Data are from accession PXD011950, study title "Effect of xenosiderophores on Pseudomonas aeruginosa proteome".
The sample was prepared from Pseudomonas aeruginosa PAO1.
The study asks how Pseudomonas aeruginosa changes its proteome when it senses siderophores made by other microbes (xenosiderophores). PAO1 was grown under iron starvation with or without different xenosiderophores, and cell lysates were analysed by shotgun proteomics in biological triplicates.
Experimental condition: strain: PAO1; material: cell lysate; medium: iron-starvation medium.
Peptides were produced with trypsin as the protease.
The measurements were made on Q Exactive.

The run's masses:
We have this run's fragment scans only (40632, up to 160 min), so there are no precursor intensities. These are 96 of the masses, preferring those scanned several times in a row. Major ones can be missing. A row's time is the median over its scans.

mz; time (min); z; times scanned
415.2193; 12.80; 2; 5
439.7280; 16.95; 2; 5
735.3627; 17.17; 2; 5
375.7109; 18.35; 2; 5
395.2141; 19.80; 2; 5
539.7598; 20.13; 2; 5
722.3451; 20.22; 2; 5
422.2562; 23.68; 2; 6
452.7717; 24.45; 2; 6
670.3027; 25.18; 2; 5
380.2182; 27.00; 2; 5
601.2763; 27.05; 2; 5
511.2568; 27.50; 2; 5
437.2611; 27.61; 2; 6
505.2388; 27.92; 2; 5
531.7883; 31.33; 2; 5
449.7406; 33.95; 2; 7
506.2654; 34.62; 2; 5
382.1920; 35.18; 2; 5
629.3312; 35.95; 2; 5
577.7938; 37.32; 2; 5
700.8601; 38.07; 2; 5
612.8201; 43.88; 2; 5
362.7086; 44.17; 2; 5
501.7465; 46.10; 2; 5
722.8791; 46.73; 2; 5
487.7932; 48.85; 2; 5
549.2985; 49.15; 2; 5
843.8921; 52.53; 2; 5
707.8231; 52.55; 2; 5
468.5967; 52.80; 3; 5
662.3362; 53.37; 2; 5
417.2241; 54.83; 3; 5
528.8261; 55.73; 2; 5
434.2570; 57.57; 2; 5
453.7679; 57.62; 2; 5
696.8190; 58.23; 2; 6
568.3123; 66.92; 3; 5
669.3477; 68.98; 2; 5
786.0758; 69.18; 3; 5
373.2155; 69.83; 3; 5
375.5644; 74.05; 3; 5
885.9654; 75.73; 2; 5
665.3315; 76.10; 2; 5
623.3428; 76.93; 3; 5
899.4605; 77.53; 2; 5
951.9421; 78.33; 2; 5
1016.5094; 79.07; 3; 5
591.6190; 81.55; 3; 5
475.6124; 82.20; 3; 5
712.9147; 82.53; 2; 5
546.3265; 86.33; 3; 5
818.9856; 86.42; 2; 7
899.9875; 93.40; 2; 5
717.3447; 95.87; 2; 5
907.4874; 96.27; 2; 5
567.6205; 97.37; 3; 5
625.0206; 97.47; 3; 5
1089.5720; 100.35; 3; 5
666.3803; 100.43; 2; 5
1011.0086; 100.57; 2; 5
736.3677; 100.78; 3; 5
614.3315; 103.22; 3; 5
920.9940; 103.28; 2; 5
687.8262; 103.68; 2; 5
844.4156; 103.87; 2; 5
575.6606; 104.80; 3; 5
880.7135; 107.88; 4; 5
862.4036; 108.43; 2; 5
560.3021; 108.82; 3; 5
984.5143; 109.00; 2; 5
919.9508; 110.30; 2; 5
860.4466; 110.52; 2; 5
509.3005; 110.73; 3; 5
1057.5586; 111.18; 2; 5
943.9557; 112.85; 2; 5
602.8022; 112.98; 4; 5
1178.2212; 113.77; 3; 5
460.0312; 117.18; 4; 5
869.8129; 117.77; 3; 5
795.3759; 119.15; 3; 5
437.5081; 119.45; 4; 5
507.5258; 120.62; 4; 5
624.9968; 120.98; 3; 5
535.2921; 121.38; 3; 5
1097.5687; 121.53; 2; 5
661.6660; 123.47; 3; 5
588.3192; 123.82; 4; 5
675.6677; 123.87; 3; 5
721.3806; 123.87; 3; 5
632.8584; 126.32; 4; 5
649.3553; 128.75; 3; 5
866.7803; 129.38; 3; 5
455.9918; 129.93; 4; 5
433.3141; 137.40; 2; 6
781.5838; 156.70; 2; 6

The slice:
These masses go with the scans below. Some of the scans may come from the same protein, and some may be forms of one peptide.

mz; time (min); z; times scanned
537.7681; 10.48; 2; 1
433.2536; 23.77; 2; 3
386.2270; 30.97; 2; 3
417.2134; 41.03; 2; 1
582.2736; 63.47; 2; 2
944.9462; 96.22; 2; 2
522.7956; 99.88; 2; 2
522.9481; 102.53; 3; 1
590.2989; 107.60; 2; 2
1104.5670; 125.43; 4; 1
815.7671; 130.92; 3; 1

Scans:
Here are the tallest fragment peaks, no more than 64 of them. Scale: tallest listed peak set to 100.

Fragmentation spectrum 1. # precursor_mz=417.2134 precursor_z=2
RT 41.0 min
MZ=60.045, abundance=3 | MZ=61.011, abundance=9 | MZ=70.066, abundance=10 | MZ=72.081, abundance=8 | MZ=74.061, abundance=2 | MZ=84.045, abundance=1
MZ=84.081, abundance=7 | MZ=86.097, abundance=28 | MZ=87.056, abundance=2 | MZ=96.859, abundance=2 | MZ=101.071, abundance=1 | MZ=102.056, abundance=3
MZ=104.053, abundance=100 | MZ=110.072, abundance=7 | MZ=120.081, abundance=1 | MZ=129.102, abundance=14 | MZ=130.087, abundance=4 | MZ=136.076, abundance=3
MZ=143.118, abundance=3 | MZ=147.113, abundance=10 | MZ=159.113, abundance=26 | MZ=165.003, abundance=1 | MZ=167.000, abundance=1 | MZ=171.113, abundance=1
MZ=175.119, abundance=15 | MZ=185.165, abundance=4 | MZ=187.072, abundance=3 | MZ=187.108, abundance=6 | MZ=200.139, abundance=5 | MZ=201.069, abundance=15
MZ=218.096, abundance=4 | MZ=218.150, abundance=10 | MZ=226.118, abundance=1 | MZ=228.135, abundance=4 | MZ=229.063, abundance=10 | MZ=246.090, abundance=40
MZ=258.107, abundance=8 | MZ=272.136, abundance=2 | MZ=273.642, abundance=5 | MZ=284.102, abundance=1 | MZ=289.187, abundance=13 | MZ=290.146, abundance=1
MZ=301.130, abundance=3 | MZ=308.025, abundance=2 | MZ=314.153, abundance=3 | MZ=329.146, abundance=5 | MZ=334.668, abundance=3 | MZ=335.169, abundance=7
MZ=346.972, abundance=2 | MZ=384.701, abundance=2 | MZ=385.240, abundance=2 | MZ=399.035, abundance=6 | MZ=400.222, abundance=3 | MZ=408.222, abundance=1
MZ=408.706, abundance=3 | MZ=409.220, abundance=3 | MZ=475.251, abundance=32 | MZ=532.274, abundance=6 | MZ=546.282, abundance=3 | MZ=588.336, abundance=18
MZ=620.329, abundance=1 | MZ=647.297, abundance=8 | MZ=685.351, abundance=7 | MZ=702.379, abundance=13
Candidates, best first:
1. MNIGEAAK (0.99)
From: Uncharacterized HTH-type transcriptional regulator PA4778 (PA4778, Q9HV30)
Identified fragments: Imm-E-H2O (84.05), Imm-K-NH3 (84.08), Imm-L/I (86.10), Imm-N (87.06), Imm-E (102.06), Imm-M (104.05), y1-H2O (129.10), y1-NH3 (130.09), internal-IG-CO (143.12), y1 (147.11), internal-IG (171.11), internal-GE (187.07), y2-H2O (200.14), a2 (218.10), y2 (218.15), internal-NI (228.14), b2-NH3 (229.06), b2 (246.09), internal-GEA (258.11), y3 (289.19), internal-GEAA (329.15), y4-H2O (400.22), y5 (475.25), y6 (588.34), y7-NH3 (685.35), y7 (702.38)

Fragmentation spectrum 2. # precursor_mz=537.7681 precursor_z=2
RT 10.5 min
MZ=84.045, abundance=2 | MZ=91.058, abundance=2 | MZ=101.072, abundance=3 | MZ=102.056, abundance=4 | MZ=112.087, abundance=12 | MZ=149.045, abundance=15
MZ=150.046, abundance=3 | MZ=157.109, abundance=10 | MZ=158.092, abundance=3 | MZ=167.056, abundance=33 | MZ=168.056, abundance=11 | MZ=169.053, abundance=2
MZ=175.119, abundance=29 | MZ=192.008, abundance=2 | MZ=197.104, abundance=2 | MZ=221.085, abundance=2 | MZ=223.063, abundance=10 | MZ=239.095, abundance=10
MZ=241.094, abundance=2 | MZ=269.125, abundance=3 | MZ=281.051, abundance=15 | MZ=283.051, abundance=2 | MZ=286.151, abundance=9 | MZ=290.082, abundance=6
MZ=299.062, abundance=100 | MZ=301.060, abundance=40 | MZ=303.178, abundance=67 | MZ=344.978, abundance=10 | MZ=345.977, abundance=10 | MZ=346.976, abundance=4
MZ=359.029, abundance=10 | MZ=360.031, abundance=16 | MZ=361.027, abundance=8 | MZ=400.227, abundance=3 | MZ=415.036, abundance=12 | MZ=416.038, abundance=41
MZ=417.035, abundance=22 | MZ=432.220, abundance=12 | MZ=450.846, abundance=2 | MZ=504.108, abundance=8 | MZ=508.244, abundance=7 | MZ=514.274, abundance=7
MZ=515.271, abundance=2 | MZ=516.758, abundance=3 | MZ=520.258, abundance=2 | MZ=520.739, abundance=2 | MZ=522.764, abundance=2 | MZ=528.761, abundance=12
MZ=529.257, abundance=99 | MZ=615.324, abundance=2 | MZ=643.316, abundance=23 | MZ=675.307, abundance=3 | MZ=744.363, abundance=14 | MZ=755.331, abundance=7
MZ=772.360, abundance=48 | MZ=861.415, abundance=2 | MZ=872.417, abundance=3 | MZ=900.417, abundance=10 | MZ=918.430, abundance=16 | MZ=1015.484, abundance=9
Candidates, best first:
1. RGSVNEEQR (0.99)
From: DUF469 domain-containing protein (PA3046, Q9HZG2)
Identified fragments: Imm-E-H2O (84.05), Imm-Q (101.07), Imm-E (102.06), Imm-R-NH3 (112.09), y1-H2O (157.11), y1-NH3 (158.09), y1 (175.12), b2-NH3 (197.10), y2-NH3 (286.15), y2 (303.18), b4 (400.23), y3 (432.22), b5 (514.27), parent-H2O++ (528.76), parent-NH3++ (529.26), a6 (615.32), b6 (643.32), y5 (675.31), a7 (744.36), b7-NH3 (755.33), b7 (772.36), y7 (861.42), b8 (900.42), y8 (918.43)

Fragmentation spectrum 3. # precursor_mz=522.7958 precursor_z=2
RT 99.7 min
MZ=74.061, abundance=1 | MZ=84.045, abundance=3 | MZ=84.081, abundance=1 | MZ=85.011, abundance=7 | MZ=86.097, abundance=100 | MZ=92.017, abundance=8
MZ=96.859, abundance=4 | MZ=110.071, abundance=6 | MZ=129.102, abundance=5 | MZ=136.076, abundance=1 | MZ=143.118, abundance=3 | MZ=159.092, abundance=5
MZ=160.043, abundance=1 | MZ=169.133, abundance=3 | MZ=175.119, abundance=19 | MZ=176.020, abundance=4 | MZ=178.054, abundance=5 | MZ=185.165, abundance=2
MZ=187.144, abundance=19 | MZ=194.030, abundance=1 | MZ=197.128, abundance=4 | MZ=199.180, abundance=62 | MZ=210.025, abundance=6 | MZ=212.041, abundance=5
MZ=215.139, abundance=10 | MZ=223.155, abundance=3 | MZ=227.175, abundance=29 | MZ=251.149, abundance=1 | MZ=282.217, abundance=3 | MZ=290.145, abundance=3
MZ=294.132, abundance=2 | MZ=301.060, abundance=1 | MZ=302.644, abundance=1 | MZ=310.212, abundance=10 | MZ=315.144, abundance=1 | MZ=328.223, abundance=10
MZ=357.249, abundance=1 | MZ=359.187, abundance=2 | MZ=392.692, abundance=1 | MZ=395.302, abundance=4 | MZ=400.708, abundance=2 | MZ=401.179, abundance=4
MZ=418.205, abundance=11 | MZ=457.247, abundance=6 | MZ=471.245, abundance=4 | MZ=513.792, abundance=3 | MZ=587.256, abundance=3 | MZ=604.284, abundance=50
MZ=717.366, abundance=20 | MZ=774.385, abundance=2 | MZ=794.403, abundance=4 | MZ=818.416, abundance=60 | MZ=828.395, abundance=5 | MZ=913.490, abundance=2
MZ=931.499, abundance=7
Candidates, best first:
1. LLTLWQDR (0.99)
From: Uncharacterized HTH-type transcriptional regulator PA4778 (PA4778, Q9HV30)
Identified fragments: Imm-T (74.06), Imm-Q-NH3 (84.05), Imm-L/I (86.10), Imm-W (159.09), y1 (175.12), internal-LT-CO (187.14), internal-LT-H2O (197.13), a2 (199.18), internal-LT (215.14), b2 (227.18), y2 (290.15), y4-NH3++ (294.13), y4++ (302.64), b3-H2O (310.21), internal-WQ (315.14), b3 (328.22), y5++ (359.19), y6-H2O++ (400.71), y3-NH3 (401.18), y3 (418.21), y7-H2O++ (457.25), parent-H2O++ (513.79), y4-NH3 (587.26), y4 (604.28), y5 (717.37), y6 (818.42), y7-H2O (913.49), y7 (931.50)

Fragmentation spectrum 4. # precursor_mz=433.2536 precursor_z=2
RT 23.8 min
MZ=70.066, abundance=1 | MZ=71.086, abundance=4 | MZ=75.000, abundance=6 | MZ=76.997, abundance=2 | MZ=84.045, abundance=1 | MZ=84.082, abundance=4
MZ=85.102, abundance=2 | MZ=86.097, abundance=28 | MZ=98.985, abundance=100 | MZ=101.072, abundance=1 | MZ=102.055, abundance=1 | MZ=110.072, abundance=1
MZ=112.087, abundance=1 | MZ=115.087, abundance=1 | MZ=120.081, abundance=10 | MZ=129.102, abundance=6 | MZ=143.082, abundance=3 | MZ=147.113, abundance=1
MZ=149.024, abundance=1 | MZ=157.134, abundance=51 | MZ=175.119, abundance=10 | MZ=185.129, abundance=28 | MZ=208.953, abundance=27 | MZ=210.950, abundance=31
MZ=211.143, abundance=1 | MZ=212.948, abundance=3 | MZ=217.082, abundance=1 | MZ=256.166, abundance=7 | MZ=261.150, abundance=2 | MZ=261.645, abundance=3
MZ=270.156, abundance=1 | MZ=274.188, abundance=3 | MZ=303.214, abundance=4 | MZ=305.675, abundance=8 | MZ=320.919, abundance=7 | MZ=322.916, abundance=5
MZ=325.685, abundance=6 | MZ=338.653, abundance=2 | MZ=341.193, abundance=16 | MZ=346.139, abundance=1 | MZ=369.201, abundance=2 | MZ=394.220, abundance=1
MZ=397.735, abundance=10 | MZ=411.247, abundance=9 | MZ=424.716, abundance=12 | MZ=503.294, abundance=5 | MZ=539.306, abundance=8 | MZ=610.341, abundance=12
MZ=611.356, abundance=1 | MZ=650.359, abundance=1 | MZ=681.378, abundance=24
Candidates, best first:
1. ALAAQHVR (0.99)
From: Uncharacterized HTH-type transcriptional regulator PA4778 (PA4778, Q9HV30)
Identified fragments: Imm-Q-NH3 (84.05), Imm-L/I (86.10), Imm-Q (101.07), Imm-H (110.07), Imm-R-NH3 (112.09), internal-AA-CO (115.09), internal-AA (143.08), a2 (157.13), y1 (175.12), b2 (185.13), b3 (256.17), y4-NH3++ (261.65), y4++ (270.16), y2 (274.19), y5++ (305.68), y6++ (341.19), y3-NH3 (394.22), y7++ (397.74), y3 (411.25), y4 (539.31), y5 (610.34), y6 (681.38)

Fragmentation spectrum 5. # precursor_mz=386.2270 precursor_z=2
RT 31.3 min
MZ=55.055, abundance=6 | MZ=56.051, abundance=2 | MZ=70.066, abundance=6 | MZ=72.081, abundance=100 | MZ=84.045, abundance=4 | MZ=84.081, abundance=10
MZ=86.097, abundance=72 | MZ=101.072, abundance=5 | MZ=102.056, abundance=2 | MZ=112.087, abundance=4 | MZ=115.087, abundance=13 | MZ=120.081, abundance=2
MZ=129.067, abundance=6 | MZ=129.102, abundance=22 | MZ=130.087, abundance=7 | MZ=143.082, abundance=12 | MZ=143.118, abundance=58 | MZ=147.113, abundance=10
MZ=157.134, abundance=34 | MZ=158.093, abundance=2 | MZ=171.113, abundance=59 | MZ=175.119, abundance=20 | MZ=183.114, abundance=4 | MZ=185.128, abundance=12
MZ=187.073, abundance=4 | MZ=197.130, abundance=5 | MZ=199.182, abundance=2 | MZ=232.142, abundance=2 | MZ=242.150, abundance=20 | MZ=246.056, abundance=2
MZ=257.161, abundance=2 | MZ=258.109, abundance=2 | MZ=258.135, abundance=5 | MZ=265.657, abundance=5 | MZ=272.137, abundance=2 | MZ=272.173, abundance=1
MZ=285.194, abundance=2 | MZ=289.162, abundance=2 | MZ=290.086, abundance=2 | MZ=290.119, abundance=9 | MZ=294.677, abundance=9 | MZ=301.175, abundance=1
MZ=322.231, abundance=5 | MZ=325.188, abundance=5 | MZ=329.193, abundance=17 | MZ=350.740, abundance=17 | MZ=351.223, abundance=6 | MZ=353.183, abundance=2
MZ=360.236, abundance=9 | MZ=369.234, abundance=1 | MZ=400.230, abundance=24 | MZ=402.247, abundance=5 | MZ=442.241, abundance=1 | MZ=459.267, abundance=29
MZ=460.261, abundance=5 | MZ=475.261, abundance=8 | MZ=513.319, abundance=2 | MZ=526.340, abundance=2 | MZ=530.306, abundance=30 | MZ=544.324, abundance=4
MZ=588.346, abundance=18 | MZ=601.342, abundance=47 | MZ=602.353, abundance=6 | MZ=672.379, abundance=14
Candidates, best first:
1. VAAAGLNR (0.99)
From: Probable oxidoreductase (PA3256, Q9HYY4)
Identified fragments: Imm-V (72.08), Imm-L/I (86.10), internal-AG-CO (101.07), Imm-R-NH3 (112.09), internal-AA-CO (115.09), internal-AG (129.07), internal-AA (143.08), a2 (143.12), y1-NH3 (158.09), b2 (171.11), y1 (175.12), b3 (242.15), y5++ (265.66), y2-NH3 (272.14), y2 (289.16), y6++ (301.18), y3 (402.25), y4-NH3 (442.24), y4 (459.27), y5 (530.31), y6 (601.34), y7 (672.38)

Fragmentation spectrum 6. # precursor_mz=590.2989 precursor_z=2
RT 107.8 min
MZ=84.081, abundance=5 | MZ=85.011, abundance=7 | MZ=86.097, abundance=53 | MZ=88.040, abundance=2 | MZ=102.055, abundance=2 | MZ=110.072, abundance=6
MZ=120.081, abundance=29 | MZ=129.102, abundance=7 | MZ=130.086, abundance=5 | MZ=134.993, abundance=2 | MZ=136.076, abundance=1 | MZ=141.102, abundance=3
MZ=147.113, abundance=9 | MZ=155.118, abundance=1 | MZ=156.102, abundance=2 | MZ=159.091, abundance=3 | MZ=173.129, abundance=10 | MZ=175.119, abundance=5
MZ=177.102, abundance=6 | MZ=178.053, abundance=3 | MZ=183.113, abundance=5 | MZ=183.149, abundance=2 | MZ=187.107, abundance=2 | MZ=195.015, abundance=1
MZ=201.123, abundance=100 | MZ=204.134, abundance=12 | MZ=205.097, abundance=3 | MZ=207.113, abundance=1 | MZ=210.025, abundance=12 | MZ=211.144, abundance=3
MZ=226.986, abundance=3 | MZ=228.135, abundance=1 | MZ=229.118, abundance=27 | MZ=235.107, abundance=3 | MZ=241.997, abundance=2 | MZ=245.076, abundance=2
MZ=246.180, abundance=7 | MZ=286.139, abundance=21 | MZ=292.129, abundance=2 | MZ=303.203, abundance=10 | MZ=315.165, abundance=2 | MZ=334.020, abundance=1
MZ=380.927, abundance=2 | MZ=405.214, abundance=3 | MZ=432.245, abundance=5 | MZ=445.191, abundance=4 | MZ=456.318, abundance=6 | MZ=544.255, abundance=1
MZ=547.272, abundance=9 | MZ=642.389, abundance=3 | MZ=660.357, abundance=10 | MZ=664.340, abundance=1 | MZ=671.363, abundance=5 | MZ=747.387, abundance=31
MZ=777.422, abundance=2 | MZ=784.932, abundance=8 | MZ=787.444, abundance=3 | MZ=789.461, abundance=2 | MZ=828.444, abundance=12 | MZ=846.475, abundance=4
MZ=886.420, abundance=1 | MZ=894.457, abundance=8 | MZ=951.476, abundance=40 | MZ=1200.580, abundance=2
Candidates, best first:
1. DLGFSLDEVGK (0.99)
From: Uncharacterized HTH-type transcriptional regulator PA4778 (PA4778, Q9HV30)
Identified fragments: Imm-K-NH3 (84.08), Imm-L/I (86.10), a1 (88.04), Imm-E (102.06), Imm-F (120.08), y1-H2O (129.10), y1-NH3 (130.09), y1 (147.11), internal-GF-CO (177.10), y2-NH3 (187.11), a2 (201.12), y2 (204.13), internal-GF (205.10), internal-FS-CO (207.11), b2 (229.12), internal-FS (235.11), internal-DE (245.08), b3 (286.14), internal-GFS (292.13), y3 (303.20), internal-LGFS (405.21), y4 (432.25), internal-SLDE (445.19), y5 (547.27), y6 (660.36), y7 (747.39), y8 (894.46), y9 (951.48)

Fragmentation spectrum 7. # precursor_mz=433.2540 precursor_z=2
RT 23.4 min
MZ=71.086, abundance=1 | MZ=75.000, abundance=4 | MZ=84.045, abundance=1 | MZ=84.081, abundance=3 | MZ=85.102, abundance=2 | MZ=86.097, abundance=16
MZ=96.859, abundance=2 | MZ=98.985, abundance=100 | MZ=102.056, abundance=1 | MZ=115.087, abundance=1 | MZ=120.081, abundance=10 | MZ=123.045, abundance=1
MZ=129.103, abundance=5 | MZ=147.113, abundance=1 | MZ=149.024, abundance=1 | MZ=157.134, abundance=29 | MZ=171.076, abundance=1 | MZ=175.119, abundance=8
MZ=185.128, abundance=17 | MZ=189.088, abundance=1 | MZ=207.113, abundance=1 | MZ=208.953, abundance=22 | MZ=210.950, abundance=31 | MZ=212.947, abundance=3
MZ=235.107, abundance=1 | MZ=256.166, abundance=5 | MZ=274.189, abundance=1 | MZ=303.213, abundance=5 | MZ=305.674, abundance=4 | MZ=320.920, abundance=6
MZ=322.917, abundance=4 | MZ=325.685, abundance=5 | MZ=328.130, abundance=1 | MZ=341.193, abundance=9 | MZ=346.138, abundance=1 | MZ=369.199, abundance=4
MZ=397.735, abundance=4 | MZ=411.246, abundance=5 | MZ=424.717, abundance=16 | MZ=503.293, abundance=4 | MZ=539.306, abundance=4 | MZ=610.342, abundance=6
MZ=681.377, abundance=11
Same precursor as scan 4 and at about the same time. Shared peaks include scan 4's y2, y3, y4, y5, y5++, y6, y6++ and y7++.
Candidates, best first:
1. ALAAQHVR (0.99)
From: Uncharacterized HTH-type transcriptional regulator PA4778 (PA4778, Q9HV30)
Identified fragments: Imm-Q-NH3 (84.05), Imm-L/I (86.10), a2 (157.13), y1 (175.12), b2 (185.13), b3 (256.17), y2 (274.19), y5++ (305.67), y6++ (341.19), y7++ (397.74), y3 (411.25), y4 (539.31), y5 (610.34), y6 (681.38)

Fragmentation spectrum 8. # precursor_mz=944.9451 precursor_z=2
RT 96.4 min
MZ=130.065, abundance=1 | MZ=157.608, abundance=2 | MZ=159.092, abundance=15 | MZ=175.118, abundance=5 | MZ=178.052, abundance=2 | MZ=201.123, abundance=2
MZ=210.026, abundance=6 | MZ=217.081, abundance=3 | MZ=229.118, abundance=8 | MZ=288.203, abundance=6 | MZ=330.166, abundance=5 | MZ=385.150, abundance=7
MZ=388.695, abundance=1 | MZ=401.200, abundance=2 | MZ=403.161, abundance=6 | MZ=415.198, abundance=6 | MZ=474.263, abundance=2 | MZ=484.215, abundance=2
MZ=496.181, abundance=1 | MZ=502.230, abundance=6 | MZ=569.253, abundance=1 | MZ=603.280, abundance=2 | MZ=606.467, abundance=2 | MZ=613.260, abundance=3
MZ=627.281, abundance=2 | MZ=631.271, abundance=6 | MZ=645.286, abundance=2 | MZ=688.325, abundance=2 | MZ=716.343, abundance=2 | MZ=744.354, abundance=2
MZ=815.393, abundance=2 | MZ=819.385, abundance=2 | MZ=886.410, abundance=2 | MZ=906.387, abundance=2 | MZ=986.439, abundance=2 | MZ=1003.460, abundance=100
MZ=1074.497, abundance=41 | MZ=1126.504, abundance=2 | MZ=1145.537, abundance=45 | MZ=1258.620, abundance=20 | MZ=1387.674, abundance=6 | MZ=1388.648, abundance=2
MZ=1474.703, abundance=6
Candidates, best first:
1. VEWSEIAAPSC[Carbamidomethyl]GQGEIR (0.99)
From: Probable oxidoreductase (PA3256, Q9HYY4)
Identified fragments: Imm-W (159.09), y1 (175.12), a2 (201.12), internal-SE (217.08), b2 (229.12), y2 (288.20), internal-SEI (330.17), internal-EWS-H2O (385.15), internal-SEIA (401.20), internal-EWS (403.16), b3 (415.20), y4 (474.26), b4-H2O (484.22), b4 (502.23), a5 (603.28), b5-H2O (613.26), b5 (631.27), b6 (744.35), b7 (815.39), y7 (819.39), y16-H2O++ (886.41), y9-NH3 (986.44), y9 (1003.46), y10 (1074.50), y11 (1145.54), y12 (1258.62), y13 (1387.67), y14 (1474.70)

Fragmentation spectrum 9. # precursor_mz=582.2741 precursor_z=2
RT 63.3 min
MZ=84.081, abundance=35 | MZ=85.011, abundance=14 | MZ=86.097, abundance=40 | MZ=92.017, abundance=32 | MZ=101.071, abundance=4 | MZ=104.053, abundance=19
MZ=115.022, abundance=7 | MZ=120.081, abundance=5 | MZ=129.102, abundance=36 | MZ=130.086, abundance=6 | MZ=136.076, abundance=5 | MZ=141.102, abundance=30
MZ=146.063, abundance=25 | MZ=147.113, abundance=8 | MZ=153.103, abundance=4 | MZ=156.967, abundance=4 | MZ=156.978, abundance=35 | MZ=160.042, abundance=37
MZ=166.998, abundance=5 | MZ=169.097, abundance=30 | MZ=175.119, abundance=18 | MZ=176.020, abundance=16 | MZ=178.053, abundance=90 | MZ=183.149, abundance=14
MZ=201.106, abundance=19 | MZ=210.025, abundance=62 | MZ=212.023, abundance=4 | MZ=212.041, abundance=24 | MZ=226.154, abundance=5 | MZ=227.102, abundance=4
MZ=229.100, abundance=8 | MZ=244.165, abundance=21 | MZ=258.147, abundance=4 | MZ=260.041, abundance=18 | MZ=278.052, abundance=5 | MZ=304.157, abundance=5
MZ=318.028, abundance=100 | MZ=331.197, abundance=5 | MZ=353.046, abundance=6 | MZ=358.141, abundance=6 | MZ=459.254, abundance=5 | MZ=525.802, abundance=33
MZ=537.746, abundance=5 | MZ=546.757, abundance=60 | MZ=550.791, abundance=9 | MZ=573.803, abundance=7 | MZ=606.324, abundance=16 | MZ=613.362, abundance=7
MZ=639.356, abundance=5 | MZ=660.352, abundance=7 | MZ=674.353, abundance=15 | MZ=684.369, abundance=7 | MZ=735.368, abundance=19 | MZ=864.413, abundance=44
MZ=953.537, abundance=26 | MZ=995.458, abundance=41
Candidates, best first:
1. APMEEFGASPK (0.99)
From: Flagellar motor switch protein FliN (fliN, Q51466)
Identified fragments: Imm-K-NH3 (84.08), Imm-M (104.05), Imm-F (120.08), y1-H2O (129.10), y1-NH3 (130.09), a2 (141.10), y1 (147.11), b2 (169.10), y2-H2O (226.15), y2 (244.17), y3 (331.20), internal-PME (358.14), y5 (459.25), y10-H2O++ (537.75), y10++ (546.76), y6 (606.32), y7 (735.37), y8 (864.41), y9 (995.46)

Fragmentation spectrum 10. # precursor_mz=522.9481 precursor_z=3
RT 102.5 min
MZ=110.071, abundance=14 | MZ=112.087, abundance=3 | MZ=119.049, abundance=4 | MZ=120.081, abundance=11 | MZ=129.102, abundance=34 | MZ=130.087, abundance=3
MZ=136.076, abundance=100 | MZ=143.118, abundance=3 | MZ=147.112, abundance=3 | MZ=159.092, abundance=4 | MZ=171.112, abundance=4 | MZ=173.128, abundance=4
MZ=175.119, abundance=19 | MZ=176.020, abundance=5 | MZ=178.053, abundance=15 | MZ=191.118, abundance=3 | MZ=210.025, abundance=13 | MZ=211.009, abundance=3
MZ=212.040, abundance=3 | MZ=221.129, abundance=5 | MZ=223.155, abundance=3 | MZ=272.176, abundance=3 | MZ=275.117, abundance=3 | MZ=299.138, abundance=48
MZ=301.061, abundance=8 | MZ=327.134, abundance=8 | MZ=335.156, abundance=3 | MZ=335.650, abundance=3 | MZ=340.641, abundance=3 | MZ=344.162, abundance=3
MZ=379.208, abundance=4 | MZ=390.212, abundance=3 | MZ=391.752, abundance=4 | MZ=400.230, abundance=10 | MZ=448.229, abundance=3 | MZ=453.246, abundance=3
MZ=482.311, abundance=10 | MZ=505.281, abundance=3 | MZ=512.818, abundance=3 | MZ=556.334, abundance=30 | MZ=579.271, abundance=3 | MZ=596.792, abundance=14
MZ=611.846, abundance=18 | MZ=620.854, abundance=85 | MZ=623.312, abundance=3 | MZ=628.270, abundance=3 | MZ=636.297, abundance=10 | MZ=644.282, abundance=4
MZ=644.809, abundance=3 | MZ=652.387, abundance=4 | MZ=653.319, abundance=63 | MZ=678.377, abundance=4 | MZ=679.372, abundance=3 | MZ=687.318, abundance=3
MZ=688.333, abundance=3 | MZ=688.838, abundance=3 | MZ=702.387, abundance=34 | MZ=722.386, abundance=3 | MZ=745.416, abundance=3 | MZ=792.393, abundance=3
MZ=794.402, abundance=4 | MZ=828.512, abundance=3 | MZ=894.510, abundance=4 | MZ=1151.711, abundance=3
Candidates, best first:
1. YYESIELLRPAGR (0.99)
From: Uncharacterized HTH-type transcriptional regulator PA4778 (PA4778, Q9HV30)
Identified fragments: Imm-R-NH3 (112.09), Imm-Y (136.08), y1 (175.12), a2 (299.14), b2 (327.13), y7++ (391.75), y4 (400.23), y9++ (512.82), y5 (556.33), y11-H2O++ (611.85), y11++ (620.85), y6-NH3 (652.39), y12++ (702.39), y8-NH3 (894.51)

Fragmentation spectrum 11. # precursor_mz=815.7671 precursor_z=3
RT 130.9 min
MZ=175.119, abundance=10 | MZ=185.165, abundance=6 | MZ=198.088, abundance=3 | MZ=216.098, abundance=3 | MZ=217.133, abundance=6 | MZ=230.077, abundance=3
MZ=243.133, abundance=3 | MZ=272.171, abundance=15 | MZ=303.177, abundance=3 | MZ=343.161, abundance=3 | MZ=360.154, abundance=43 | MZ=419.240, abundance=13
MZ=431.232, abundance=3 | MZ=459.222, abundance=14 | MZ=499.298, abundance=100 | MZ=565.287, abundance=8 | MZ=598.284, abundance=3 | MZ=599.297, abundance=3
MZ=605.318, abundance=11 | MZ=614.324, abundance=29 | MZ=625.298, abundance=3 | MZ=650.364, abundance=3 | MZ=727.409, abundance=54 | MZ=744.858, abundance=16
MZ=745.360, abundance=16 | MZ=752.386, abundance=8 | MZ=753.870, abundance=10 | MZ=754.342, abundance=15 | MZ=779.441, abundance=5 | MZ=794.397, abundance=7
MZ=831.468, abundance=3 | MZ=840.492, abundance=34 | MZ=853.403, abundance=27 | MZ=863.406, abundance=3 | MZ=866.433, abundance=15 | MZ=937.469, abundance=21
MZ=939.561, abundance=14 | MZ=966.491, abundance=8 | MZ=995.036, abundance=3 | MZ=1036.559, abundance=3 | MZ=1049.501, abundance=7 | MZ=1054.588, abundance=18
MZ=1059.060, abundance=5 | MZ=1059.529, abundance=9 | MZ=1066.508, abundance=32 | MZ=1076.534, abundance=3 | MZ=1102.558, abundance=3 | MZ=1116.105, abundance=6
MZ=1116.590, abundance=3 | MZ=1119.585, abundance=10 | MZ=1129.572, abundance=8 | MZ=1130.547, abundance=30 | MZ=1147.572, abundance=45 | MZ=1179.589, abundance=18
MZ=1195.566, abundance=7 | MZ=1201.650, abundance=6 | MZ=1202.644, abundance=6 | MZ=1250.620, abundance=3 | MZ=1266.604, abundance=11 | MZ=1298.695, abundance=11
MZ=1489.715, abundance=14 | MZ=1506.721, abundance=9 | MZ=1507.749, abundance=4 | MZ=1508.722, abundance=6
Candidates, best first:
1. QSLESLRDFAPFDVILDPVGAR (0.99)
From: Probable oxidoreductase (PA3256, Q9HYY4)
Identified fragments: y1 (175.12), b2-H2O (198.09), b2 (216.10), internal-LE (243.13), y3 (303.18), internal-PFD (360.15), internal-PFDV (459.22), y5 (499.30), b10-H2O++ (565.29), y6 (614.32), y7 (727.41), b13-H2O++ (744.86), b13-H2O++ isotope (745.36), b13++ (753.87), b14-H2O++ (794.40), y8 (840.49), y9 (939.56), y10 (1054.59), y19++ (1059.06), b9 (1076.53), a10 (1119.59), b10-H2O (1129.57), b10-NH3 (1130.55), b10 (1147.57), y11 (1201.65), y11 isotope (1202.64), b13 (1506.72)

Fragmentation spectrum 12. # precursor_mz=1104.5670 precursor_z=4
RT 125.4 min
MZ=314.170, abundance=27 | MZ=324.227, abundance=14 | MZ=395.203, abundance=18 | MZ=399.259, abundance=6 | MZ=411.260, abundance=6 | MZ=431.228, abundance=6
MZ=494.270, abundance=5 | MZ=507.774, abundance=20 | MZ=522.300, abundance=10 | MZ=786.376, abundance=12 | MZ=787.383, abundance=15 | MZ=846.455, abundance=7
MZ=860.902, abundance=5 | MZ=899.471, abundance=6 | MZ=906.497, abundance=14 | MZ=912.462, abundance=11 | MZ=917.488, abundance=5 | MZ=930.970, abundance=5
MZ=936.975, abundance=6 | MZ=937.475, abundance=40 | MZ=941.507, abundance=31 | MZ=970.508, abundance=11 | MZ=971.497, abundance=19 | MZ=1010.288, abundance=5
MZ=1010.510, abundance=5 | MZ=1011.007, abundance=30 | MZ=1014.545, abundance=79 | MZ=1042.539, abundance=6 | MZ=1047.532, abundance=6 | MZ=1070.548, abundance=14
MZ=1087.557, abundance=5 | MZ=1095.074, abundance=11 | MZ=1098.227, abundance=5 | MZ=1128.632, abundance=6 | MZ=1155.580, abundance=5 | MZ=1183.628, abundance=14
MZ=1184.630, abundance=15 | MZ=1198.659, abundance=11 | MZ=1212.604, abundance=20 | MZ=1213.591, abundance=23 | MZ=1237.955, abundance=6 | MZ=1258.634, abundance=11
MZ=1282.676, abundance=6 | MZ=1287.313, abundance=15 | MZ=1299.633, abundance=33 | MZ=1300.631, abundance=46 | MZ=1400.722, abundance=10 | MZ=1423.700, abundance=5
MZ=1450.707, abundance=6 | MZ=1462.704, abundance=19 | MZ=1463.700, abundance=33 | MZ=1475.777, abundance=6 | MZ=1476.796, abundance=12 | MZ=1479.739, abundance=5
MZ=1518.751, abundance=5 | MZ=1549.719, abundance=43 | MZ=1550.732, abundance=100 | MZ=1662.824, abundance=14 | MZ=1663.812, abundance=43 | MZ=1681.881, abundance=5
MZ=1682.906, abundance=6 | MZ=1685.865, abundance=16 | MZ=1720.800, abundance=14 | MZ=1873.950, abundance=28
Candidates, best first: unidentified

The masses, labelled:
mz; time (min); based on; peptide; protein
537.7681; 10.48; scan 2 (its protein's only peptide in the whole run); RGSVNEEQR; DUF469 domain-containing protein (Q9HZG2) (rests on one peptide)
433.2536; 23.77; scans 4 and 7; ALAAQHVR; PA4778
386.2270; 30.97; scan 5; VAAAGLNR; Probable oxidoreductase (Q9HYY4)
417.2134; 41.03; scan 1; MNIGEAAK; PA4778
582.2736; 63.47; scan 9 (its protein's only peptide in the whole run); APMEEFGASPK; fliN (rests on one peptide)
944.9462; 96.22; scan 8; VEWSEIAAPSC[Carbamidomethyl]GQGEIR; Probable oxidoreductase (Q9HYY4)
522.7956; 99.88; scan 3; LLTLWQDR; PA4778
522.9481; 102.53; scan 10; YYESIELLRPAGR; PA4778
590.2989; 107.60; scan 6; DLGFSLDEVGK; PA4778
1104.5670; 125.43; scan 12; unknown; -
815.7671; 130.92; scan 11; QSLESLRDFAPFDVILDPVGAR; Probable oxidoreductase (Q9HYY4)

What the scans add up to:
- Scans 1, 3, 4, 6, 7 and 10: 5 peptides of Uncharacterized HTH-type transcriptional regulator PA4778 (PA4778, Q9HV30). These scans cover residues 1-8, 19-31, 55-73 and 82-89 of its 132 residues.
- Scans 5, 8 and 11: 3 peptides of Probable oxidoreductase (PA3256, Q9HYY4). These scans cover residues 11-27, 30-37 and 188-209 of its 320 residues.